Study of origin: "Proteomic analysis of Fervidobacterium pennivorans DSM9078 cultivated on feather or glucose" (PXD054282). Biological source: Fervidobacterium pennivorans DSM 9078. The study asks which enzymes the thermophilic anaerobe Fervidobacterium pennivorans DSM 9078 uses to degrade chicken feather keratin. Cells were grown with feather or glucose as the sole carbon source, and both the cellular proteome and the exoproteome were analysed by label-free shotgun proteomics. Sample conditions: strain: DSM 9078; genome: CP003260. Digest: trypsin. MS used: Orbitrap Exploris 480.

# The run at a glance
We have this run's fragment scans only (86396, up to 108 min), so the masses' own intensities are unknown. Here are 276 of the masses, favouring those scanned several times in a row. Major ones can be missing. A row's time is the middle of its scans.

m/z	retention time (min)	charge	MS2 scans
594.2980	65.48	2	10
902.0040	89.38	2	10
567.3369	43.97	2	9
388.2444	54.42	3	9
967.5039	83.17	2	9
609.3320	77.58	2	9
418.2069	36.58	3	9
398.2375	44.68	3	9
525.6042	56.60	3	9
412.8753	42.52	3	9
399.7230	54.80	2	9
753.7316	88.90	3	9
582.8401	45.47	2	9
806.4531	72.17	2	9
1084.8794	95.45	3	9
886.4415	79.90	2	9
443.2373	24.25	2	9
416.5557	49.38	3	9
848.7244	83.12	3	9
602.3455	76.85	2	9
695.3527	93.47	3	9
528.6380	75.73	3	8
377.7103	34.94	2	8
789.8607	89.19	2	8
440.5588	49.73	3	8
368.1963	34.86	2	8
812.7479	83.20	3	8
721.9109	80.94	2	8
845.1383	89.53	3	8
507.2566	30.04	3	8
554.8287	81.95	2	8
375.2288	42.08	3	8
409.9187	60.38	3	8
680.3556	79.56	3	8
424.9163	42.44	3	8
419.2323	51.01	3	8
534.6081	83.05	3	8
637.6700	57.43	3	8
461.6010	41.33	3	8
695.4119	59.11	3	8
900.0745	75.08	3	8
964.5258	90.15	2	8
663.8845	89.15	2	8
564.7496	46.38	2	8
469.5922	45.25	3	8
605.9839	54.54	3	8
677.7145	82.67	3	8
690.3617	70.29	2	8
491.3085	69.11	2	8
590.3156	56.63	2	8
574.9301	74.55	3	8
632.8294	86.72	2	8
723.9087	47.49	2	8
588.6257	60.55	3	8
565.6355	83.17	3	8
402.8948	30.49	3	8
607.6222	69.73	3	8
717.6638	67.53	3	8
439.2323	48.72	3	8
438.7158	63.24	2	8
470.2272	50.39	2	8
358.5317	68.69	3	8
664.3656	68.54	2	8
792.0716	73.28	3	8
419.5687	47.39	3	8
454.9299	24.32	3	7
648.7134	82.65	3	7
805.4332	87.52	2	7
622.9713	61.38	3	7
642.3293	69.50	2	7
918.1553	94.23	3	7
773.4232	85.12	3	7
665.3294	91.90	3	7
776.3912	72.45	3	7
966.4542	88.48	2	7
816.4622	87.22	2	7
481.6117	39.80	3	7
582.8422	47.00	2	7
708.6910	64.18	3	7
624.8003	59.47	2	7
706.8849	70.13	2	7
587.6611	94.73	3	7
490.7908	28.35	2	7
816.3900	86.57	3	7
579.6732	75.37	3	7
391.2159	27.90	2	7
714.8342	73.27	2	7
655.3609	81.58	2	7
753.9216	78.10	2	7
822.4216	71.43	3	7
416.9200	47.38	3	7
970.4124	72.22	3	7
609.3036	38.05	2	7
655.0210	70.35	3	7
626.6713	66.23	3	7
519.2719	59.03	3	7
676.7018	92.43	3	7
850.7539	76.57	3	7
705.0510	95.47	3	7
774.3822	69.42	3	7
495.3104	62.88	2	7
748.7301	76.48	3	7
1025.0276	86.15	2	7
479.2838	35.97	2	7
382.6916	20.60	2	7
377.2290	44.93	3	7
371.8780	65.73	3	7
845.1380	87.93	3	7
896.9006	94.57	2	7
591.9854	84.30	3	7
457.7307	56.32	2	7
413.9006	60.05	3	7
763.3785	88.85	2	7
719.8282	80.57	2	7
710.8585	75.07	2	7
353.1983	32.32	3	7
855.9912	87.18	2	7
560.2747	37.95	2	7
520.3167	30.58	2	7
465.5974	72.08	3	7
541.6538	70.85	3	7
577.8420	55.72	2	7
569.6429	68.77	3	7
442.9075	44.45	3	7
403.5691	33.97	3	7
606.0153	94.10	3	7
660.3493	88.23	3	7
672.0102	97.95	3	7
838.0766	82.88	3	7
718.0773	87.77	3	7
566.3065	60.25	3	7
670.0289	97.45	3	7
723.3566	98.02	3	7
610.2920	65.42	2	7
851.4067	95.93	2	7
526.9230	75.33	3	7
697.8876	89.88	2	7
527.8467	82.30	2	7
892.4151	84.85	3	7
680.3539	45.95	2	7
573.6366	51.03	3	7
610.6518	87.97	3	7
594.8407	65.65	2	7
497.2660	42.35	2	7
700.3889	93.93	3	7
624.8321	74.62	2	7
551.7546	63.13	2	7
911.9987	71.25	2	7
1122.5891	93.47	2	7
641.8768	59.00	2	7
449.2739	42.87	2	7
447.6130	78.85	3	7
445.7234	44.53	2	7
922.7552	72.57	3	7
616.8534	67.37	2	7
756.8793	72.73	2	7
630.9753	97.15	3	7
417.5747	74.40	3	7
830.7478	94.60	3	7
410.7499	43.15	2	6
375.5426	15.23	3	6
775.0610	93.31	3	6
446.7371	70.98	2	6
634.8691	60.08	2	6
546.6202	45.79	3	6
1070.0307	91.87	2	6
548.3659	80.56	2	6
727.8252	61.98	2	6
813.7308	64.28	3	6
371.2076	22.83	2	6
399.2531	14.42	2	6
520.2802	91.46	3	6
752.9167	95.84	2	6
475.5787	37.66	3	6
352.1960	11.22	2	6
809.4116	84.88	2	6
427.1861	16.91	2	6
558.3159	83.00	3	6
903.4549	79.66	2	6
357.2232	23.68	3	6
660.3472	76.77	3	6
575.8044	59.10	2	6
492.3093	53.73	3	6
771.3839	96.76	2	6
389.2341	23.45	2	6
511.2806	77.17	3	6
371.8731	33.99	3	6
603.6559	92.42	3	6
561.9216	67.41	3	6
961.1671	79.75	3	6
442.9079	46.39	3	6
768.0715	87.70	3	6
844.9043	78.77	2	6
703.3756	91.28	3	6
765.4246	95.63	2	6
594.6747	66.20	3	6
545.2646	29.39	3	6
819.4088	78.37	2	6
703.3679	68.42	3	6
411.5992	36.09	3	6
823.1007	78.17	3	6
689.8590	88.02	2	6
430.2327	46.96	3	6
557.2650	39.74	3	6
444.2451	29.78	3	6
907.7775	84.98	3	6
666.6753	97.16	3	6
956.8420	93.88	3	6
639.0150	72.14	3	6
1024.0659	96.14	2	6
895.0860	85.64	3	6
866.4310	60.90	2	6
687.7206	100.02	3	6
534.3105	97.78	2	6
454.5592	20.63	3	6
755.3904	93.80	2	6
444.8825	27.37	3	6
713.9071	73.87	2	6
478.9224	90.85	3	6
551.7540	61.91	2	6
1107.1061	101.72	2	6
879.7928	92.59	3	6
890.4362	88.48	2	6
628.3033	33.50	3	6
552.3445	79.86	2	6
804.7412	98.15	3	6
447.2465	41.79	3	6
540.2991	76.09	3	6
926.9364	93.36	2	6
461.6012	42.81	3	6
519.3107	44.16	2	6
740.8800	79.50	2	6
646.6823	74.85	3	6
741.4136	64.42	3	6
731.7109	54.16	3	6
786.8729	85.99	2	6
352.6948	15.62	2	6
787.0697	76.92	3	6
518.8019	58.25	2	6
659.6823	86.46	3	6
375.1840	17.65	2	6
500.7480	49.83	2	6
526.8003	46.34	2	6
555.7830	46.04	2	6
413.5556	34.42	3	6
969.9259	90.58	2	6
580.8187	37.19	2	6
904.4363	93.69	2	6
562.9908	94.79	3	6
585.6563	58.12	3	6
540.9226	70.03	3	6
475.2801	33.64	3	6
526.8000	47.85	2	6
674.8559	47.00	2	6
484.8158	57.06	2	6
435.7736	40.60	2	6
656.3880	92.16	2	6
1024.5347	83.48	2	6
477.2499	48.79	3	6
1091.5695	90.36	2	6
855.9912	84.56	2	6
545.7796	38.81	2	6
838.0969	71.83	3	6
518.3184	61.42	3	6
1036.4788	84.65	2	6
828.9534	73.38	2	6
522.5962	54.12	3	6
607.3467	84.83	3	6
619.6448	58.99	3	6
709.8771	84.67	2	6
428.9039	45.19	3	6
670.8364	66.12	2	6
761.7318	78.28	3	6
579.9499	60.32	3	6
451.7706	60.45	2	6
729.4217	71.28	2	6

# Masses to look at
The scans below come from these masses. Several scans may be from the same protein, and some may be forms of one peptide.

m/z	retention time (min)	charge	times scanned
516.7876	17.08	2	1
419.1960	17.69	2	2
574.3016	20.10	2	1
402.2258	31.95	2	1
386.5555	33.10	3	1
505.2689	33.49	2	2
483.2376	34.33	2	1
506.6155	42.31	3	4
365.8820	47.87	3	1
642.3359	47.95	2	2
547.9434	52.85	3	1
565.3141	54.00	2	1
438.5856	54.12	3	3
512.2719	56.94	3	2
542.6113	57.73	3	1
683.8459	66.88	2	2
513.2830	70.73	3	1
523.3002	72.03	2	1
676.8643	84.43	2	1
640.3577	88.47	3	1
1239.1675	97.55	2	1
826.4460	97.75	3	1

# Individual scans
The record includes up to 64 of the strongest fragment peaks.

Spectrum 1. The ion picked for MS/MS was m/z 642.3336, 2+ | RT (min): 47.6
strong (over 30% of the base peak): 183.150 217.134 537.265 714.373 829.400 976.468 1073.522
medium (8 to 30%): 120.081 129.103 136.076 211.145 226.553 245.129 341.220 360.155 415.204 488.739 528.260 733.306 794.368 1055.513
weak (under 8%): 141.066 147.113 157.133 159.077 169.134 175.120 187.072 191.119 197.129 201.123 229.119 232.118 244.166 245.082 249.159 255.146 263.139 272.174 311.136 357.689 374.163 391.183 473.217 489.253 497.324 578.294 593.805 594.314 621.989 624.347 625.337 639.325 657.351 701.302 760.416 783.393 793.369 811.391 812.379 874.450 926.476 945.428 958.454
Fragment ions: nothing assigned
Top hit: unknown

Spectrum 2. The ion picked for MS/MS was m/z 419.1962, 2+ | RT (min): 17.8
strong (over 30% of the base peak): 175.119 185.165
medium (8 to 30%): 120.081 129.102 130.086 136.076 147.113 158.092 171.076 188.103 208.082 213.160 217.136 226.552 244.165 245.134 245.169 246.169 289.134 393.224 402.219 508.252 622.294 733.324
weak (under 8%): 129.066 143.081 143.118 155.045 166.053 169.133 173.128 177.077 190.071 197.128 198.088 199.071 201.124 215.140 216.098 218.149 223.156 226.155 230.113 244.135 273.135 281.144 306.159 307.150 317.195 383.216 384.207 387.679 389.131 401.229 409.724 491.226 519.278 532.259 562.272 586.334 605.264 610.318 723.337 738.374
Fragment ions: 175.119 [y1], 393.224 [y3], 508.252 [y4], 622.294 [y5], 723.337 [y6], 216.098 [b2], 158.092 [y1-NH3], 491.226 [y4-NH3], 605.264 [y5-NH3], 198.088 [b2-H2O], 199.071 [b2-NH3], 188.103 [a2], 120.081 [imm(F)]
Top hit: NTNDFAR - 98%
Source protein: Membrane carboxypeptidase (Penicillin-binding protein) (Ferpe_1140, H9UCJ8)

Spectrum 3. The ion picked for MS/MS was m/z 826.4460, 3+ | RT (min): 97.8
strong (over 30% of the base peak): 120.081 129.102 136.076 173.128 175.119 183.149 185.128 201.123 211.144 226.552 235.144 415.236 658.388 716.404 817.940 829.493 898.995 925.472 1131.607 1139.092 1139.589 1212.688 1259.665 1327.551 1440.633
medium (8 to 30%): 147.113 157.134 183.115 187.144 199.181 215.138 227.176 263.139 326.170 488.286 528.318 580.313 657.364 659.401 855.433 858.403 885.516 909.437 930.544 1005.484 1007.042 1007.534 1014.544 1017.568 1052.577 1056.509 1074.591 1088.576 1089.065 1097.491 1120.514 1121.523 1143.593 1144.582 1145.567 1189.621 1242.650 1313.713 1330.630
Fragment ions: 175.119 [y1], 716.404 [y6], 829.493 [y7], 930.544 [y8], 1017.568 [y9], 1074.591 [y10], 1131.607 [y11], 1259.665 [y12], 185.128 [b2], 659.401 [b6], 1242.650 [y12-NH3], 1014.544 [y19-NH3++], 415.236 [b4-H2O], 528.318 [b5-H2O], 157.134 [a2], 120.081 [imm(F)]
Top hit: ALFTIITTDEIQGGSTITQQLAR - 90%
Source protein: Membrane carboxypeptidase (Penicillin-binding protein) (Ferpe_1140, H9UCJ8)
Likely interfering peptide: VTTYTDVRVEAVEENLGILAER, 3+, precursor 826.43. Ions: 201.123 [b2], 488.286 [y4], 658.388 [y6], 885.516 [y8], 1143.593 [y10], 1313.713 [y12]

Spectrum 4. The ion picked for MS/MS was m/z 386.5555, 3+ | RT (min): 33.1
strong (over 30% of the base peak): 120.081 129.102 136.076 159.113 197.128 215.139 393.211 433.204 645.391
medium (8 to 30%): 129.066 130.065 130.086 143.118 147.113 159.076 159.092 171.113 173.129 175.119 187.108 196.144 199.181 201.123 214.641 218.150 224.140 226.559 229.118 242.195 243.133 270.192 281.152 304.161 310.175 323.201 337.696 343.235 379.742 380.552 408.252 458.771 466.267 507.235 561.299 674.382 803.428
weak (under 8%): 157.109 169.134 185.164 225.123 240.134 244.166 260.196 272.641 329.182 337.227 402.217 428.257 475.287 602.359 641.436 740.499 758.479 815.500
Fragment ions: 175.119 [y1], 304.161 [y2], 433.204 [y3], 561.299 [y4], 281.152 [y4++], 674.382 [y5], 337.696 [y5++], 803.428 [y6], 402.217 [y6++], 157.109 [y1-H2O], 272.641 [y4-NH3++], 329.182 [y5-NH3++], 393.211 [y6-H2O++], 224.140 [b2-H2O], 225.123 [b2-NH3], 337.227 [b3-H2O], 466.267 [b4-H2O], 380.552 [parent-H2O+++]
Top hit: QLIELKEER - 99%
Source protein: Glycosyltransferase (Ferpe_0918, H9UBY6)

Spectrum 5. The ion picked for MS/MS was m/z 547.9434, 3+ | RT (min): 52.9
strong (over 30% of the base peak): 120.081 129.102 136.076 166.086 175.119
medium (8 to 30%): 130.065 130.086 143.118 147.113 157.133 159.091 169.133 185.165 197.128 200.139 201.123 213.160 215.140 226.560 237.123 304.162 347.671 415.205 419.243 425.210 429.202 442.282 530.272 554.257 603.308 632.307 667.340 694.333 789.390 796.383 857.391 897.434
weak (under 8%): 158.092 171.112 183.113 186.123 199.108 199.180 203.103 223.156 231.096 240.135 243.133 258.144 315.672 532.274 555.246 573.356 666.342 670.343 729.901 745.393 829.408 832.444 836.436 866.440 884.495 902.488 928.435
Fragment ions: 175.119 [y1], 425.210 [y3], 554.257 [y4], 667.340 [y5], 796.383 [y6], 897.434 [y7], 632.307 [b6], 745.393 [b7], 158.092 [y1-NH3], 829.408 [b8-NH3], 136.076 [imm(Y)]
Top hit: M(ox)KEAGVLTELEYSR - 99%
Source protein: Membrane carboxypeptidase (Penicillin-binding protein) (Ferpe_1140, H9UCJ8)

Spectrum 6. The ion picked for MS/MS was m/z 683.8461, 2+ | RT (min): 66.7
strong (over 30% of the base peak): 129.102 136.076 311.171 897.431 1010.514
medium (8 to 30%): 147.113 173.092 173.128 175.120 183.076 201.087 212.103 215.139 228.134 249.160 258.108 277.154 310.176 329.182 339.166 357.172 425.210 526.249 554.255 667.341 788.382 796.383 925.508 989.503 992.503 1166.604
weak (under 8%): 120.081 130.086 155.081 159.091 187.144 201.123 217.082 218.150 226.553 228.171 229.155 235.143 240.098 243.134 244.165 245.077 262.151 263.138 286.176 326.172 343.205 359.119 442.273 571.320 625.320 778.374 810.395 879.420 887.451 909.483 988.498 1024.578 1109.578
Compared with scan 5, the neutral mass is about 275.13 Da lighter. Shared peaks include scan 5's y1, y3, y4, y5, y6 and y7.
Fragment ions: 175.120 [y1], 262.151 [y2], 425.210 [y3], 554.255 [y4], 667.341 [y5], 796.383 [y6], 897.431 [y7], 1010.514 [y8], 1109.578 [y9], 1166.604 [y10], 201.087 [b2], 258.108 [b3], 778.374 [y6-H2O], 879.420 [y7-H2O], 992.503 [y8-H2O], 183.076 [b2-H2O], 240.098 [b3-H2O], 339.166 [b4-H2O], 173.092 [a2], 187.144 [internal LT-CO], 215.139 [internal LT], 228.134 [internal AGV], 243.134 [internal EL], 136.076 [imm(Y)]
Top hit: EAGVLTELEYSR - 99%
Source protein: Membrane carboxypeptidase (Penicillin-binding protein) (Ferpe_1140, H9UCJ8)
Likely interfering peptide: VKAPYDGAGSLTVYVTDYK, 3+, precursor 683.02. Ions: 147.113 [y1], 228.171 [b2], 310.176 [y2], 526.249 [y4], 625.320 [y5], 788.382 [y6], 887.451 [y7], 988.498 [y8]

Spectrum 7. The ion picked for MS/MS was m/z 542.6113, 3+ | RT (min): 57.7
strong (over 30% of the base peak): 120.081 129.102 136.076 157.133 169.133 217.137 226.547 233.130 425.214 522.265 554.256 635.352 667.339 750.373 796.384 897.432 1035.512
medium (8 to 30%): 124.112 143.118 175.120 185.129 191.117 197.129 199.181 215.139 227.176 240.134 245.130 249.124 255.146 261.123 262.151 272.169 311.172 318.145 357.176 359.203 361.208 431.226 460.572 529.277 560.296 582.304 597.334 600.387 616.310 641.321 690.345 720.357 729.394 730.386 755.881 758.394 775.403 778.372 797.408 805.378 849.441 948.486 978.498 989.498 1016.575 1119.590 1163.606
Compared with scan 5, this peptide measures about 16.00 Da lighter. The peaks in common include that scan's y1, y3, y4, y5, y6 and y7. Moved by the same mass: that scan's b6 to 616.310, b7 to 729.394.
Fragment ions: 175.120 [y1], 262.151 [y2], 425.214 [y3], 554.256 [y4], 667.339 [y5], 796.384 [y6], 897.432 [y7], 616.310 [b6], 729.394 [b7], 778.372 [y6-H2O], 357.176 [internal EAGV], 136.076 [imm(Y)]
Top hit: MKEAGVLTELEYSR - 99%
Source protein: Membrane carboxypeptidase (Penicillin-binding protein) (Ferpe_1140, H9UCJ8)
Likely interfering peptide: LAFEKGEVDIYSPR, 3+, precursor 541.95. Ions: 185.129 [b2], 272.169 [y2], 359.203 [y3], 522.265 [y4], 635.352 [y5], 750.373 [y6], 775.403 [b7], 849.441 [y7], 989.498 [b9], 1035.512 [y9], 1163.606 [y10]

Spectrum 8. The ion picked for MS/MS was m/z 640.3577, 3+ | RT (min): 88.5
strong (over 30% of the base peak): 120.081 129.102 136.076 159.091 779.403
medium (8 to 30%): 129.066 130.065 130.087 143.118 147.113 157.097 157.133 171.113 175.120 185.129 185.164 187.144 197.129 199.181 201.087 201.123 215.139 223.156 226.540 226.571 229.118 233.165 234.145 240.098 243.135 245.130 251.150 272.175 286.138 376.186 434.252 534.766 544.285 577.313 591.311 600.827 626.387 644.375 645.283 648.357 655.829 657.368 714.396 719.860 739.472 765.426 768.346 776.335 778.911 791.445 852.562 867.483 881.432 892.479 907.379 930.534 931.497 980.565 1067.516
Fragment ions: 147.113 [y1], 234.145 [y2], 768.346 [y6], 881.432 [y7], 1067.516 [y8], 739.472 [b7], 852.562 [b8], 129.102 [y1-H2O], 130.087 [y1-NH3], 136.076 [imm(Y)], 159.091 [imm(W)]
Top hit: IKEALIALWLEQNYSK - 45%; alternatively IKEAIIALWLEQNYSK - 45%; alternatively something else - 10%
I/L variants: identical fragment masses.
Source protein: Membrane carboxypeptidase (Penicillin-binding protein) (Ferpe_1140, H9UCJ8)

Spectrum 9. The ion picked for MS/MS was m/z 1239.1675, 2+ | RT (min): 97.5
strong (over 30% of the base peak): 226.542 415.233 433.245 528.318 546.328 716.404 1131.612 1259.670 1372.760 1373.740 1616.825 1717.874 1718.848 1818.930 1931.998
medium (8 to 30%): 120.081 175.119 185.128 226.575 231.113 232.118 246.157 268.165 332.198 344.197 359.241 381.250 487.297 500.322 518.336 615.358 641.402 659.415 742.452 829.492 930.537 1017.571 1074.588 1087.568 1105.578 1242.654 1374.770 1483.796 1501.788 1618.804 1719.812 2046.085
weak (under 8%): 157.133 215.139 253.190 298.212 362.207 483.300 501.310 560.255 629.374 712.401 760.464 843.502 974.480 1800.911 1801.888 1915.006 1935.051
Same neutral mass as scan 3, in a different charge state and at about the same time. The peaks in common include scan 3's y1, y6, y7, y8, y9, y10, y11 and y12.
Fragment ions: 175.119 [y1], 246.157 [y2], 359.241 [y3], 487.297 [y4], 615.358 [y5], 716.404 [y6], 829.492 [y7], 930.537 [y8], 1017.571 [y9], 1074.588 [y10], 1131.612 [y11], 1259.670 [y12], 1372.760 [y13], 1501.788 [y14], 1616.825 [y15], 1717.874 [y16], 1818.930 [y17], 1931.998 [y18], 185.128 [b2], 332.198 [b3], 433.245 [b4], 546.328 [b5], 659.415 [b6], 760.464 [b7], 1105.578 [b10], 1242.654 [y12-NH3], 1483.796 [y14-H2O], 1800.911 [y17-H2O], 1801.888 [y17-NH3], 415.233 [b4-H2O], 528.318 [b5-H2O], 641.402 [b6-H2O], 742.452 [b7-H2O], 843.502 [b8-H2O], 1087.568 [b10-H2O], 157.133 [a2], 518.336 [a5], 215.139 [internal TI], 344.197 [internal LFT-H2O], 362.207 [internal LFT], 120.081 [imm(F)]
Top hit: ALFTIITTDEIQGGSTITQQLAR - 99%
Source protein: Membrane carboxypeptidase (Penicillin-binding protein) (Ferpe_1140, H9UCJ8)

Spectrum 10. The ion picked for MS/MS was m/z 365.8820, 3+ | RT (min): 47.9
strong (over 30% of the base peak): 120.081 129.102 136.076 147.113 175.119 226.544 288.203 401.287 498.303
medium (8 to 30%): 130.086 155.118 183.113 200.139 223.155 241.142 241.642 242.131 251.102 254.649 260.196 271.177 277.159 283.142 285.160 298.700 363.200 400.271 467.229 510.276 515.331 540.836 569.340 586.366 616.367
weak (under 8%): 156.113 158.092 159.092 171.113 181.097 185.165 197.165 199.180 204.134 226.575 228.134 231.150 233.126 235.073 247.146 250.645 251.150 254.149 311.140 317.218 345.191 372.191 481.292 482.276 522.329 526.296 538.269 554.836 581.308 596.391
Fragment ions: 175.119 [y1], 288.203 [y2], 401.287 [y3], 515.331 [y4], 586.366 [y5], 200.139 [b2], 363.200 [b3], 510.276 [b4], 581.308 [b5], 158.092 [y1-NH3], 271.177 [y2-NH3], 498.303 [y4-NH3], 569.340 [y5-NH3], 183.113 [b2-NH3], 345.191 [b3-H2O], 482.276 [a4], 228.134 [internal NI], 283.142 [internal YF-CO], 311.140 [internal YF], 120.081 [imm(F)], 136.076 [imm(Y)]
Top hit: AKYFANILR - 99%
Source protein: Glycosyltransferase (Ferpe_0918, H9UBY6)

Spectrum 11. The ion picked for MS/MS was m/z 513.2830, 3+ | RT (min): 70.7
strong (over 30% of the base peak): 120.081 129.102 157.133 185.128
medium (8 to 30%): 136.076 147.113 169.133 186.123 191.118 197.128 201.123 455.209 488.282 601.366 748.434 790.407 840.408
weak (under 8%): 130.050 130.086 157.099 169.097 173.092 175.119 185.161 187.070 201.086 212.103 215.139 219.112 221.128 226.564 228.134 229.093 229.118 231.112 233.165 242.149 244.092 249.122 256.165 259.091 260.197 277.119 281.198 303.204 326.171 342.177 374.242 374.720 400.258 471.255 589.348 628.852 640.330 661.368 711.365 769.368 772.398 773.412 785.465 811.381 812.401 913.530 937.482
Fragment ions: 147.113 [y1], 260.197 [y2], 374.242 [y3], 488.282 [y4], 601.366 [y5], 748.434 [y6], 374.720 [y6++], 186.123 [b2], 400.258 [b4], 661.368 [b7], 790.407 [b8], 937.482 [b9], 129.102 [y1-H2O], 130.086 [y1-NH3], 471.255 [y4-NH3], 169.097 [b2-NH3], 281.198 [b3-H2O], 772.398 [b8-H2O], 244.092 [internal GGE], 342.177 [internal LNN], 120.081 [imm(F)]
Top hit: GKLTFGGEFLNNLK - 99%
Source protein: ABC-type sugar transport system, permease component (Ferpe_1218, H9UCR3)

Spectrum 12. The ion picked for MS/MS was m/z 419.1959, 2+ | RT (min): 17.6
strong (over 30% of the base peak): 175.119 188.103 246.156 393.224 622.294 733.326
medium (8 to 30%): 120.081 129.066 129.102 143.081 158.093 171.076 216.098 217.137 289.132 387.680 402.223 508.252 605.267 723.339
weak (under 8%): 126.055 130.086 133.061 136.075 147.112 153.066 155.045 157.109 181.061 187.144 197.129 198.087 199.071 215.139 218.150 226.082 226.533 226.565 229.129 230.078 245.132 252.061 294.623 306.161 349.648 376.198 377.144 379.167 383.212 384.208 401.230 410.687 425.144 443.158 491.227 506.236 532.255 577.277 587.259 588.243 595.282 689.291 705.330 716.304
Same precursor as scan 2 and at about the same time. Shared peaks include scan 2's b2, y1, y3, y4, y5 and y6.
Fragment ions: 175.119 [y1], 246.156 [y2], 393.224 [y3], 508.252 [y4], 622.294 [y5], 723.339 [y6], 216.098 [b2], 157.109 [y1-H2O], 158.093 [y1-NH3], 229.129 [y2-NH3], 376.198 [y3-NH3], 491.227 [y4-NH3], 605.267 [y5-NH3], 705.330 [y6-H2O], 198.087 [b2-H2O], 199.071 [b2-NH3], 188.103 [a2], 410.687 [parent-NH3++], 230.078 [internal ND], 377.144 [internal NDF], 120.081 [imm(F)]
Top hit: NTNDFAR - 99%
Source protein: Membrane carboxypeptidase (Penicillin-binding protein) (Ferpe_1140, H9UCJ8)

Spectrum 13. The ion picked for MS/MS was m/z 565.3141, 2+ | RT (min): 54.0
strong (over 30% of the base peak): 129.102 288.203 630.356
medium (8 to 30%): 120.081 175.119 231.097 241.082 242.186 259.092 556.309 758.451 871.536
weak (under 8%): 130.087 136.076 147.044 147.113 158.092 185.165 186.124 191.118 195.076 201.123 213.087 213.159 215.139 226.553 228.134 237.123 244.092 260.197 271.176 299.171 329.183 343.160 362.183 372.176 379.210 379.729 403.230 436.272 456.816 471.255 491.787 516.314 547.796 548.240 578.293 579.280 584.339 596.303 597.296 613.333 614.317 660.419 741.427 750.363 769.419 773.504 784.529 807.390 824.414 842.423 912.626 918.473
Fragment ions: 175.119 [y1], 288.203 [y2], 403.230 [y3], 516.314 [y4], 630.356 [y5], 758.451 [y6], 379.729 [y6++], 871.536 [y7], 436.272 [y7++], 259.092 [b2], 372.176 [b3], 614.317 [b5], 842.423 [b7], 158.092 [y1-NH3], 271.176 [y2-NH3], 613.333 [y5-NH3], 741.427 [y6-NH3], 491.787 [y8-H2O++], 241.082 [b2-H2O], 596.303 [b5-H2O], 824.414 [b7-H2O], 231.097 [a2], 556.309 [parent-H2O++], 228.134 [internal NI], 242.186 [internal LK], 343.160 [internal NID], 471.255 [internal KNID]
Top hit: EELKNIDIR - 99%
Source protein: Membrane carboxypeptidase (Penicillin-binding protein) (Ferpe_1140, H9UCJ8)

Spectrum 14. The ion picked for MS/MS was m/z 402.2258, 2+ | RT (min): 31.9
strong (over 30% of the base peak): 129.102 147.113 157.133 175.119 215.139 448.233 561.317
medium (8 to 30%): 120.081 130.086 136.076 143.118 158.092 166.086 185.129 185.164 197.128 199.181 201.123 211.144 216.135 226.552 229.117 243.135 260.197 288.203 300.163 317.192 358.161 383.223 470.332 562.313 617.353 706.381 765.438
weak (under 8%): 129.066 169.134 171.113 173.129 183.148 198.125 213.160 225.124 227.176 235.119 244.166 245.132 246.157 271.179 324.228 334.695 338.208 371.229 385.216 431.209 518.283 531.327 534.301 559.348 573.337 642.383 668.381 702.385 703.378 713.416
Fragment ions: 175.119 [y1], 246.157 [y2], 317.192 [y3], 448.233 [y4], 561.317 [y5], 243.135 [b2], 158.092 [y1-NH3], 300.163 [y3-NH3], 431.209 [y4-NH3], 225.124 [b2-H2O], 338.208 [b3-H2O], 215.139 [a2]
Top hit: EIIMAAR - 85%; alternatively something else - 15%
Source protein: ABC-type sugar transport system, permease component (Ferpe_1218, H9UCR3)

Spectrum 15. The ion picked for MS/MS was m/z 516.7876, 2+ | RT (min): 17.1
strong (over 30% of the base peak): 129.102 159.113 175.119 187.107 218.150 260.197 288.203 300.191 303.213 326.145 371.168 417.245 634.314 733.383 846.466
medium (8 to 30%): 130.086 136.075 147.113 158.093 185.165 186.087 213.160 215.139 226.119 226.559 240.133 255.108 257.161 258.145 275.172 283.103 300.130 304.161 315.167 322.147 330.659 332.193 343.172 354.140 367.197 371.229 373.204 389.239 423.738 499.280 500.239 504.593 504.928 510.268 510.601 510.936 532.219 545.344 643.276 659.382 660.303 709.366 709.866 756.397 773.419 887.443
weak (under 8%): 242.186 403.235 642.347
Fragment ions: 175.119 [y1], 303.213 [y2], 634.314 [y5], 733.383 [y6], 367.197 [y6++], 846.466 [y7], 423.738 [y7++], 187.107 [b2], 300.191 [b3], 158.093 [y1-NH3], 159.113 [a2]
Top hit: SVIVSEDKR - 98%
Source protein: Membrane carboxypeptidase (Penicillin-binding protein) (Ferpe_1140, H9UCJ8)

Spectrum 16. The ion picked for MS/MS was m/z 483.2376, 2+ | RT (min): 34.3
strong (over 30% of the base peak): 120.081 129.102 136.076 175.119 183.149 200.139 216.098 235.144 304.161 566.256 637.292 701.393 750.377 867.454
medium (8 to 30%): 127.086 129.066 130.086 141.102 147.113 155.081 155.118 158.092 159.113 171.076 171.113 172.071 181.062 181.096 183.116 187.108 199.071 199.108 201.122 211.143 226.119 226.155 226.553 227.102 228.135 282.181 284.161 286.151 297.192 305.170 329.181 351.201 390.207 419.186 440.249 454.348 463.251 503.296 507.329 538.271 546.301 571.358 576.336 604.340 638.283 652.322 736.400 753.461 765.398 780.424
Fragment ions: 175.119 [y1], 304.161 [y2], 419.186 [y3], 566.256 [y4], 637.292 [y5], 750.377 [y6], 216.098 [b2], 329.181 [b3], 158.092 [y1-NH3], 286.151 [y2-H2O], 199.071 [b2-NH3], 120.081 [imm(F)]
Top hit: TNIAFDER - 99%
Source protein: Glycosyltransferase (Ferpe_0918, H9UBY6)
Likely interfering peptide: VSGFISAASK, 2+, precursor 483.77. Ions: 147.113 [y1], 187.108 [b2], 463.251 [y5], 576.336 [y6], 780.424 [y8], 867.454 [y9]

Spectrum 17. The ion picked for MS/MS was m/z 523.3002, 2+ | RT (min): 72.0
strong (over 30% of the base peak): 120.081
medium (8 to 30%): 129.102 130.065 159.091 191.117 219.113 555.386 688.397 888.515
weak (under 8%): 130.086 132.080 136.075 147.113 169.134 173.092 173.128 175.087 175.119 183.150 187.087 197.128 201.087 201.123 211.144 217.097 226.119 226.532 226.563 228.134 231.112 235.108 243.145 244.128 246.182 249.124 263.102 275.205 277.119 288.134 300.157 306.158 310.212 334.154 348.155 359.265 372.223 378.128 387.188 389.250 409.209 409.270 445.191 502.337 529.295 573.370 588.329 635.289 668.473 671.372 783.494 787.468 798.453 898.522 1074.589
Fragment ions: 147.113 [y1], 246.182 [y2], 359.265 [y3], 555.386 [y5], 668.473 [y6], 783.494 [y7], 898.522 [y8], 263.102 [b2], 378.128 [b3], 129.102 [y1-H2O], 130.086 [y1-NH3], 235.108 [a2], 310.212 [internal IPV], 120.081 [imm(F)]
Top hit: FDDIPVLVK - 95%
Source protein: Membrane carboxypeptidase (Penicillin-binding protein) (Ferpe_1140, H9UCJ8)

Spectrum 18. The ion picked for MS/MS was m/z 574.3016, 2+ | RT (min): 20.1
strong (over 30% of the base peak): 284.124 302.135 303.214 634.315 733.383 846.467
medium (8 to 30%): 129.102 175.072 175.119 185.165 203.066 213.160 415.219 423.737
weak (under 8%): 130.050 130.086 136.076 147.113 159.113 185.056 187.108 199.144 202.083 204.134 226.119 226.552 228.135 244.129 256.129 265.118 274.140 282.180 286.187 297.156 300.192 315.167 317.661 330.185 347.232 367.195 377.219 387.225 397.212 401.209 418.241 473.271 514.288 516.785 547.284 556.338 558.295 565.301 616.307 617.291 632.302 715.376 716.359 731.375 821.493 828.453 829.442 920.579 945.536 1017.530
Compared with scan 15, the neutral mass is about 115.03 Da heavier. Shared peaks include scan 15's y1, y2, y5, y6, y6++, y7 and y7++. Moved by the same mass: that scan's b2 to 302.135 (b3 here), b3 to 415.219 (b4 here).
Fragment ions: 175.119 [y1], 303.214 [y2], 418.241 [y3], 547.284 [y4], 634.315 [y5], 317.661 [y5++], 733.383 [y6], 367.195 [y6++], 846.467 [y7], 423.737 [y7++], 945.536 [y8], 473.271 [y8++], 516.785 [y9++], 203.066 [b2], 302.135 [b3], 415.219 [b4], 514.288 [b5], 286.187 [y2-NH3], 616.307 [y5-H2O], 617.291 [y5-NH3], 715.376 [y6-H2O], 716.359 [y6-NH3], 828.453 [y7-H2O], 829.442 [y7-NH3], 185.056 [b2-H2O], 284.124 [b3-H2O], 397.212 [b4-H2O], 175.072 [a2], 274.140 [a3], 387.225 [a4], 565.301 [parent-H2O++], 159.113 [internal SV-CO], 185.165 [internal VI-CO], 187.108 [internal SV], 213.160 [internal VI], 244.129 [internal DK], 282.180 [internal SVI-H2O], 300.192 [internal SVI]
Top hit: DSVIVSEDKR - 99%
Source protein: Membrane carboxypeptidase (Penicillin-binding protein) (Ferpe_1140, H9UCJ8)

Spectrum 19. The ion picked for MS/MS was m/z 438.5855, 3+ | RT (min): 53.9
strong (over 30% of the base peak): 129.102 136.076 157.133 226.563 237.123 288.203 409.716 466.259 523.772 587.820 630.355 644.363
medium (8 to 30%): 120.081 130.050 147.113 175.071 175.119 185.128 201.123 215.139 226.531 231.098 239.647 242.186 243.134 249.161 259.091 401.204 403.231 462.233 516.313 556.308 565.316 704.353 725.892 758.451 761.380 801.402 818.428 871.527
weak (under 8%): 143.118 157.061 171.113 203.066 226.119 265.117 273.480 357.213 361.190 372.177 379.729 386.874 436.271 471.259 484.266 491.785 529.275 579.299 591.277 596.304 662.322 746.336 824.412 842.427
Against scan 13, the neutral mass is about 184.12 Da heavier. Shared peaks include that scan's y2, y3, y4, y5, y6, y6++, y7 and y7++.
Fragment ions: 175.119 [y1], 288.203 [y2], 403.231 [y3], 516.313 [y4], 630.355 [y5], 758.451 [y6], 379.729 [y6++], 871.527 [y7], 436.271 [y7++], 565.316 [y9++], 185.128 [b2], 491.785 [y8-H2O++], 157.133 [a2], 372.177 [internal LEE], 471.259 [internal KNID]
Top hit: ALEELKNIDIR - 99%
Source protein: Membrane carboxypeptidase (Penicillin-binding protein) (Ferpe_1140, H9UCJ8)

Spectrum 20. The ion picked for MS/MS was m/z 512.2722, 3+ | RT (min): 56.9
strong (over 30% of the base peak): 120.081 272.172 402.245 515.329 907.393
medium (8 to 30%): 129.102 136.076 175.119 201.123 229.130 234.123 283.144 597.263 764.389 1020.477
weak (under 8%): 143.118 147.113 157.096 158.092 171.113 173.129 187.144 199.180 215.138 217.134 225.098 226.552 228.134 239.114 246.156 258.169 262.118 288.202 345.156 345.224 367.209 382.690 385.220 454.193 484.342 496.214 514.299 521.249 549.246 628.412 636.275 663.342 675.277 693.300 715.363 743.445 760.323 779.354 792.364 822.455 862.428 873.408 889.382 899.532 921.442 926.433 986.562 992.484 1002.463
Fragment ions: 175.119 [y1], 246.156 [y2], 345.224 [y3], 402.245 [y4], 515.329 [y5], 258.169 [y5++], 628.412 [y6], 743.445 [y7], 899.532 [y9], 986.562 [y10], 549.246 [b4], 636.275 [b5], 693.300 [b6], 792.364 [b7], 907.393 [b8], 1020.477 [b9], 158.092 [y1-NH3], 229.130 [y2-NH3], 385.220 [y4-NH3], 889.382 [b8-H2O], 1002.463 [b9-H2O], 283.144 [a2], 521.249 [a4], 992.484 [a9], 129.102 [internal GV-CO], 143.118 [internal IG-CO], 157.096 [internal GV], 171.113 [internal IG], 225.098 [internal HS], 228.134 [internal GVA], 239.114 [internal TH], 120.081 [imm(F)], 136.076 [imm(Y)]
Top hit: FYTHSGVDLIGVAR - 99%
Source protein: Membrane carboxypeptidase (Penicillin-binding protein) (Ferpe_1140, H9UCJ8)

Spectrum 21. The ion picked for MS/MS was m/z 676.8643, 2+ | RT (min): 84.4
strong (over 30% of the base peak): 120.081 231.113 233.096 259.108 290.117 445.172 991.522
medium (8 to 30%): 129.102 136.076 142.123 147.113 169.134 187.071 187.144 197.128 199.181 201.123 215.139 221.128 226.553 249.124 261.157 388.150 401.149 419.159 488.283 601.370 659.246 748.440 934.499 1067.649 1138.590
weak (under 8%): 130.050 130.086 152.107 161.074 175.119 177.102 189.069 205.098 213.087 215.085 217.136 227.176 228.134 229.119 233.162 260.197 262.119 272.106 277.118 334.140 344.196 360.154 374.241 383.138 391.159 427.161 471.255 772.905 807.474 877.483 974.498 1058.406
Against scan 11, this peptide measures about 185.11 Da lighter. The peaks in common include scan 11's y1, y2, y3, y4, y5 and y6. Moved by the same mass: scan 11's b4 to 215.139 (b2 here).
Fragment ions: 147.113 [y1], 260.197 [y2], 374.241 [y3], 488.283 [y4], 601.370 [y5], 748.440 [y6], 877.483 [y7], 934.499 [y8], 991.522 [y9], 1138.590 [y10], 215.139 [b2], 129.102 [y1-H2O], 130.086 [y1-NH3], 471.255 [y4-NH3], 974.498 [y9-NH3], 197.128 [b2-H2O], 344.196 [b3-H2O], 187.144 [a2], 262.119 [internal FGG], 334.140 [internal GEF], 391.159 [internal FGGE], 120.081 [imm(F)]
Top hit: LTFGGEFLNNLK - 99%
Source protein: ABC-type sugar transport system, permease component (Ferpe_1218, H9UCR3)

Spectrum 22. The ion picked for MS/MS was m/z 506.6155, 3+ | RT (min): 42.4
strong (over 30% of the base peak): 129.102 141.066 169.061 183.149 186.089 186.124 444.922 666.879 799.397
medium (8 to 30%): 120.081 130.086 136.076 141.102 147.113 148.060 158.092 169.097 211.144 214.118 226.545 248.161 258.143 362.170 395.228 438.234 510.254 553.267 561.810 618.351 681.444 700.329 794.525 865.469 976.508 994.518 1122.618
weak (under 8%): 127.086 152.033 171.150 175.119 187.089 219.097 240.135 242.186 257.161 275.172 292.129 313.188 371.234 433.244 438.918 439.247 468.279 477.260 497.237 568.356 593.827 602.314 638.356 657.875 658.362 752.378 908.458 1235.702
Fragment ions: 147.113 [y1], 248.161 [y2], 395.228 [y3], 510.254 [y4], 638.356 [y5], 865.469 [y7], 433.244 [y7++], 994.518 [y8], 1122.618 [y9], 561.810 [y9++], 1235.702 [y10], 618.351 [y10++], 666.879 [y11++], 444.922 [y11+++], 186.089 [b2], 129.102 [y1-H2O], 130.086 [y1-NH3], 976.508 [y8-H2O], 657.875 [y11-H2O++], 658.362 [y11-NH3++], 169.061 [b2-NH3], 158.092 [a2], 468.279 [internal PLKE], 120.081 [imm(F)]
Top hit: ANPLKELNKDFTK - 99%
Source protein: Membrane carboxypeptidase (Penicillin-binding protein) (Ferpe_1140, H9UCJ8)
Likely interfering peptide: NVVFDYQK, 2+, precursor 506.76. Ions: 214.118 [b2], 275.172 [y2], 313.188 [b3], 438.234 [y3], 700.329 [y5], 799.397 [y6]

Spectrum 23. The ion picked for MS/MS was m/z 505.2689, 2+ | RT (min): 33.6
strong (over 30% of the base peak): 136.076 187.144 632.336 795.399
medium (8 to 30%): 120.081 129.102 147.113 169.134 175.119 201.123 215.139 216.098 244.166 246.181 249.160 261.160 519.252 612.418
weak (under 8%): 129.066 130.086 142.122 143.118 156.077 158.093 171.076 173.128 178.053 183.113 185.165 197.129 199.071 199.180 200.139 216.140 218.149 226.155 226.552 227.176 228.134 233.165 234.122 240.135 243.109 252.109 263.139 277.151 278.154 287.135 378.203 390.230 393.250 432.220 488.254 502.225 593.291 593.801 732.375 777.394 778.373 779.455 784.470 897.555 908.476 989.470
Fragment ions: 175.119 [y1], 432.220 [y3], 519.252 [y4], 632.336 [y5], 795.399 [y6], 908.476 [y7], 215.139 [b2], 378.203 [b3], 158.093 [y1-NH3], 287.135 [y2-NH3], 502.225 [y4-NH3], 777.394 [y6-H2O], 778.373 [y6-NH3], 197.129 [b2-H2O], 187.144 [a2], 173.128 [internal LS-CO], 183.113 [internal LS-H2O], 201.123 [internal LS], 216.098 [internal SQ], 136.076 [imm(Y)], 216.140 [b2 isotope]
Top hit: TLYLSQER - 99%
Source protein: Membrane carboxypeptidase (Penicillin-binding protein) (Ferpe_1140, H9UCJ8)

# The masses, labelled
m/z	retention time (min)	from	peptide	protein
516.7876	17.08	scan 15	SVIVSEDKR	Membrane carboxypeptidase (Penicillin-binding protein) (H9UCJ8)
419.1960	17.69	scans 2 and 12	NTNDFAR	Membrane carboxypeptidase (Penicillin-binding protein) (H9UCJ8)
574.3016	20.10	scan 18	DSVIVSEDKR	Membrane carboxypeptidase (Penicillin-binding protein) (H9UCJ8)
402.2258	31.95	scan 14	EIIMAAR	ABC-type sugar transport system, permease component (H9UCR3)
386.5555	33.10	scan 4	QLIELKEER	Glycosyltransferase (H9UBY6)
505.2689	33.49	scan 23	TLYLSQER	Membrane carboxypeptidase (Penicillin-binding protein) (H9UCJ8)
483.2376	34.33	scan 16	TNIAFDER	Glycosyltransferase (H9UBY6)
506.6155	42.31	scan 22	ANPLKELNKDFTK	Membrane carboxypeptidase (Penicillin-binding protein) (H9UCJ8)
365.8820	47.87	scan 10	AKYFANILR	Glycosyltransferase (H9UBY6)
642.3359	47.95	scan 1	unknown	-
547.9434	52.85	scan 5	M(ox)KEAGVLTELEYSR	Membrane carboxypeptidase (Penicillin-binding protein) (H9UCJ8)
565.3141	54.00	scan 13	EELKNIDIR	Membrane carboxypeptidase (Penicillin-binding protein) (H9UCJ8)
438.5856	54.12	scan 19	ALEELKNIDIR	Membrane carboxypeptidase (Penicillin-binding protein) (H9UCJ8)
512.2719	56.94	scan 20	FYTHSGVDLIGVAR	Membrane carboxypeptidase (Penicillin-binding protein) (H9UCJ8)
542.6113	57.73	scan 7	MKEAGVLTELEYSR	Membrane carboxypeptidase (Penicillin-binding protein) (H9UCJ8)
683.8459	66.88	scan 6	EAGVLTELEYSR	Membrane carboxypeptidase (Penicillin-binding protein) (H9UCJ8)
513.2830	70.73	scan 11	GKLTFGGEFLNNLK	ABC-type sugar transport system, permease component (H9UCR3)
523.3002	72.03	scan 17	FDDIPVLVK	Membrane carboxypeptidase (Penicillin-binding protein) (H9UCJ8)
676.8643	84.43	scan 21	LTFGGEFLNNLK	ABC-type sugar transport system, permease component (H9UCR3)
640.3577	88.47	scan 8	IKEALIALWLEQNYSK (I or L uncertain)	Membrane carboxypeptidase (Penicillin-binding protein) (H9UCJ8)
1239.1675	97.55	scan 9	ALFTIITTDEIQGGSTITQQLAR	Membrane carboxypeptidase (Penicillin-binding protein) (H9UCJ8)
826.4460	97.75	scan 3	ALFTIITTDEIQGGSTITQQLAR	Membrane carboxypeptidase (Penicillin-binding protein) (H9UCJ8)

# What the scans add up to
- Scans 2, 3, 5, 6, 7, 8, 9, 12, 13, 15, 17, 18, 19, 20, 22 and 23: 13 peptides of Membrane carboxypeptidase (Penicillin-binding protein) (Ferpe_1140, H9UCJ8). These scans cover residues 62-125, 131-146, 199-211 and 217-248 of its 684 residues.
- Scans 4, 10 and 16: 3 peptides of Glycosyltransferase (Ferpe_0918, H9UBY6). These scans cover residues 72-79 and 87-104 of its 463 residues.
- Scans 11, 14 and 21: 3 peptides of ABC-type sugar transport system, permease component (Ferpe_1218, H9UCR3). These scans cover residues 42-55 and 162-168 of its 270 residues.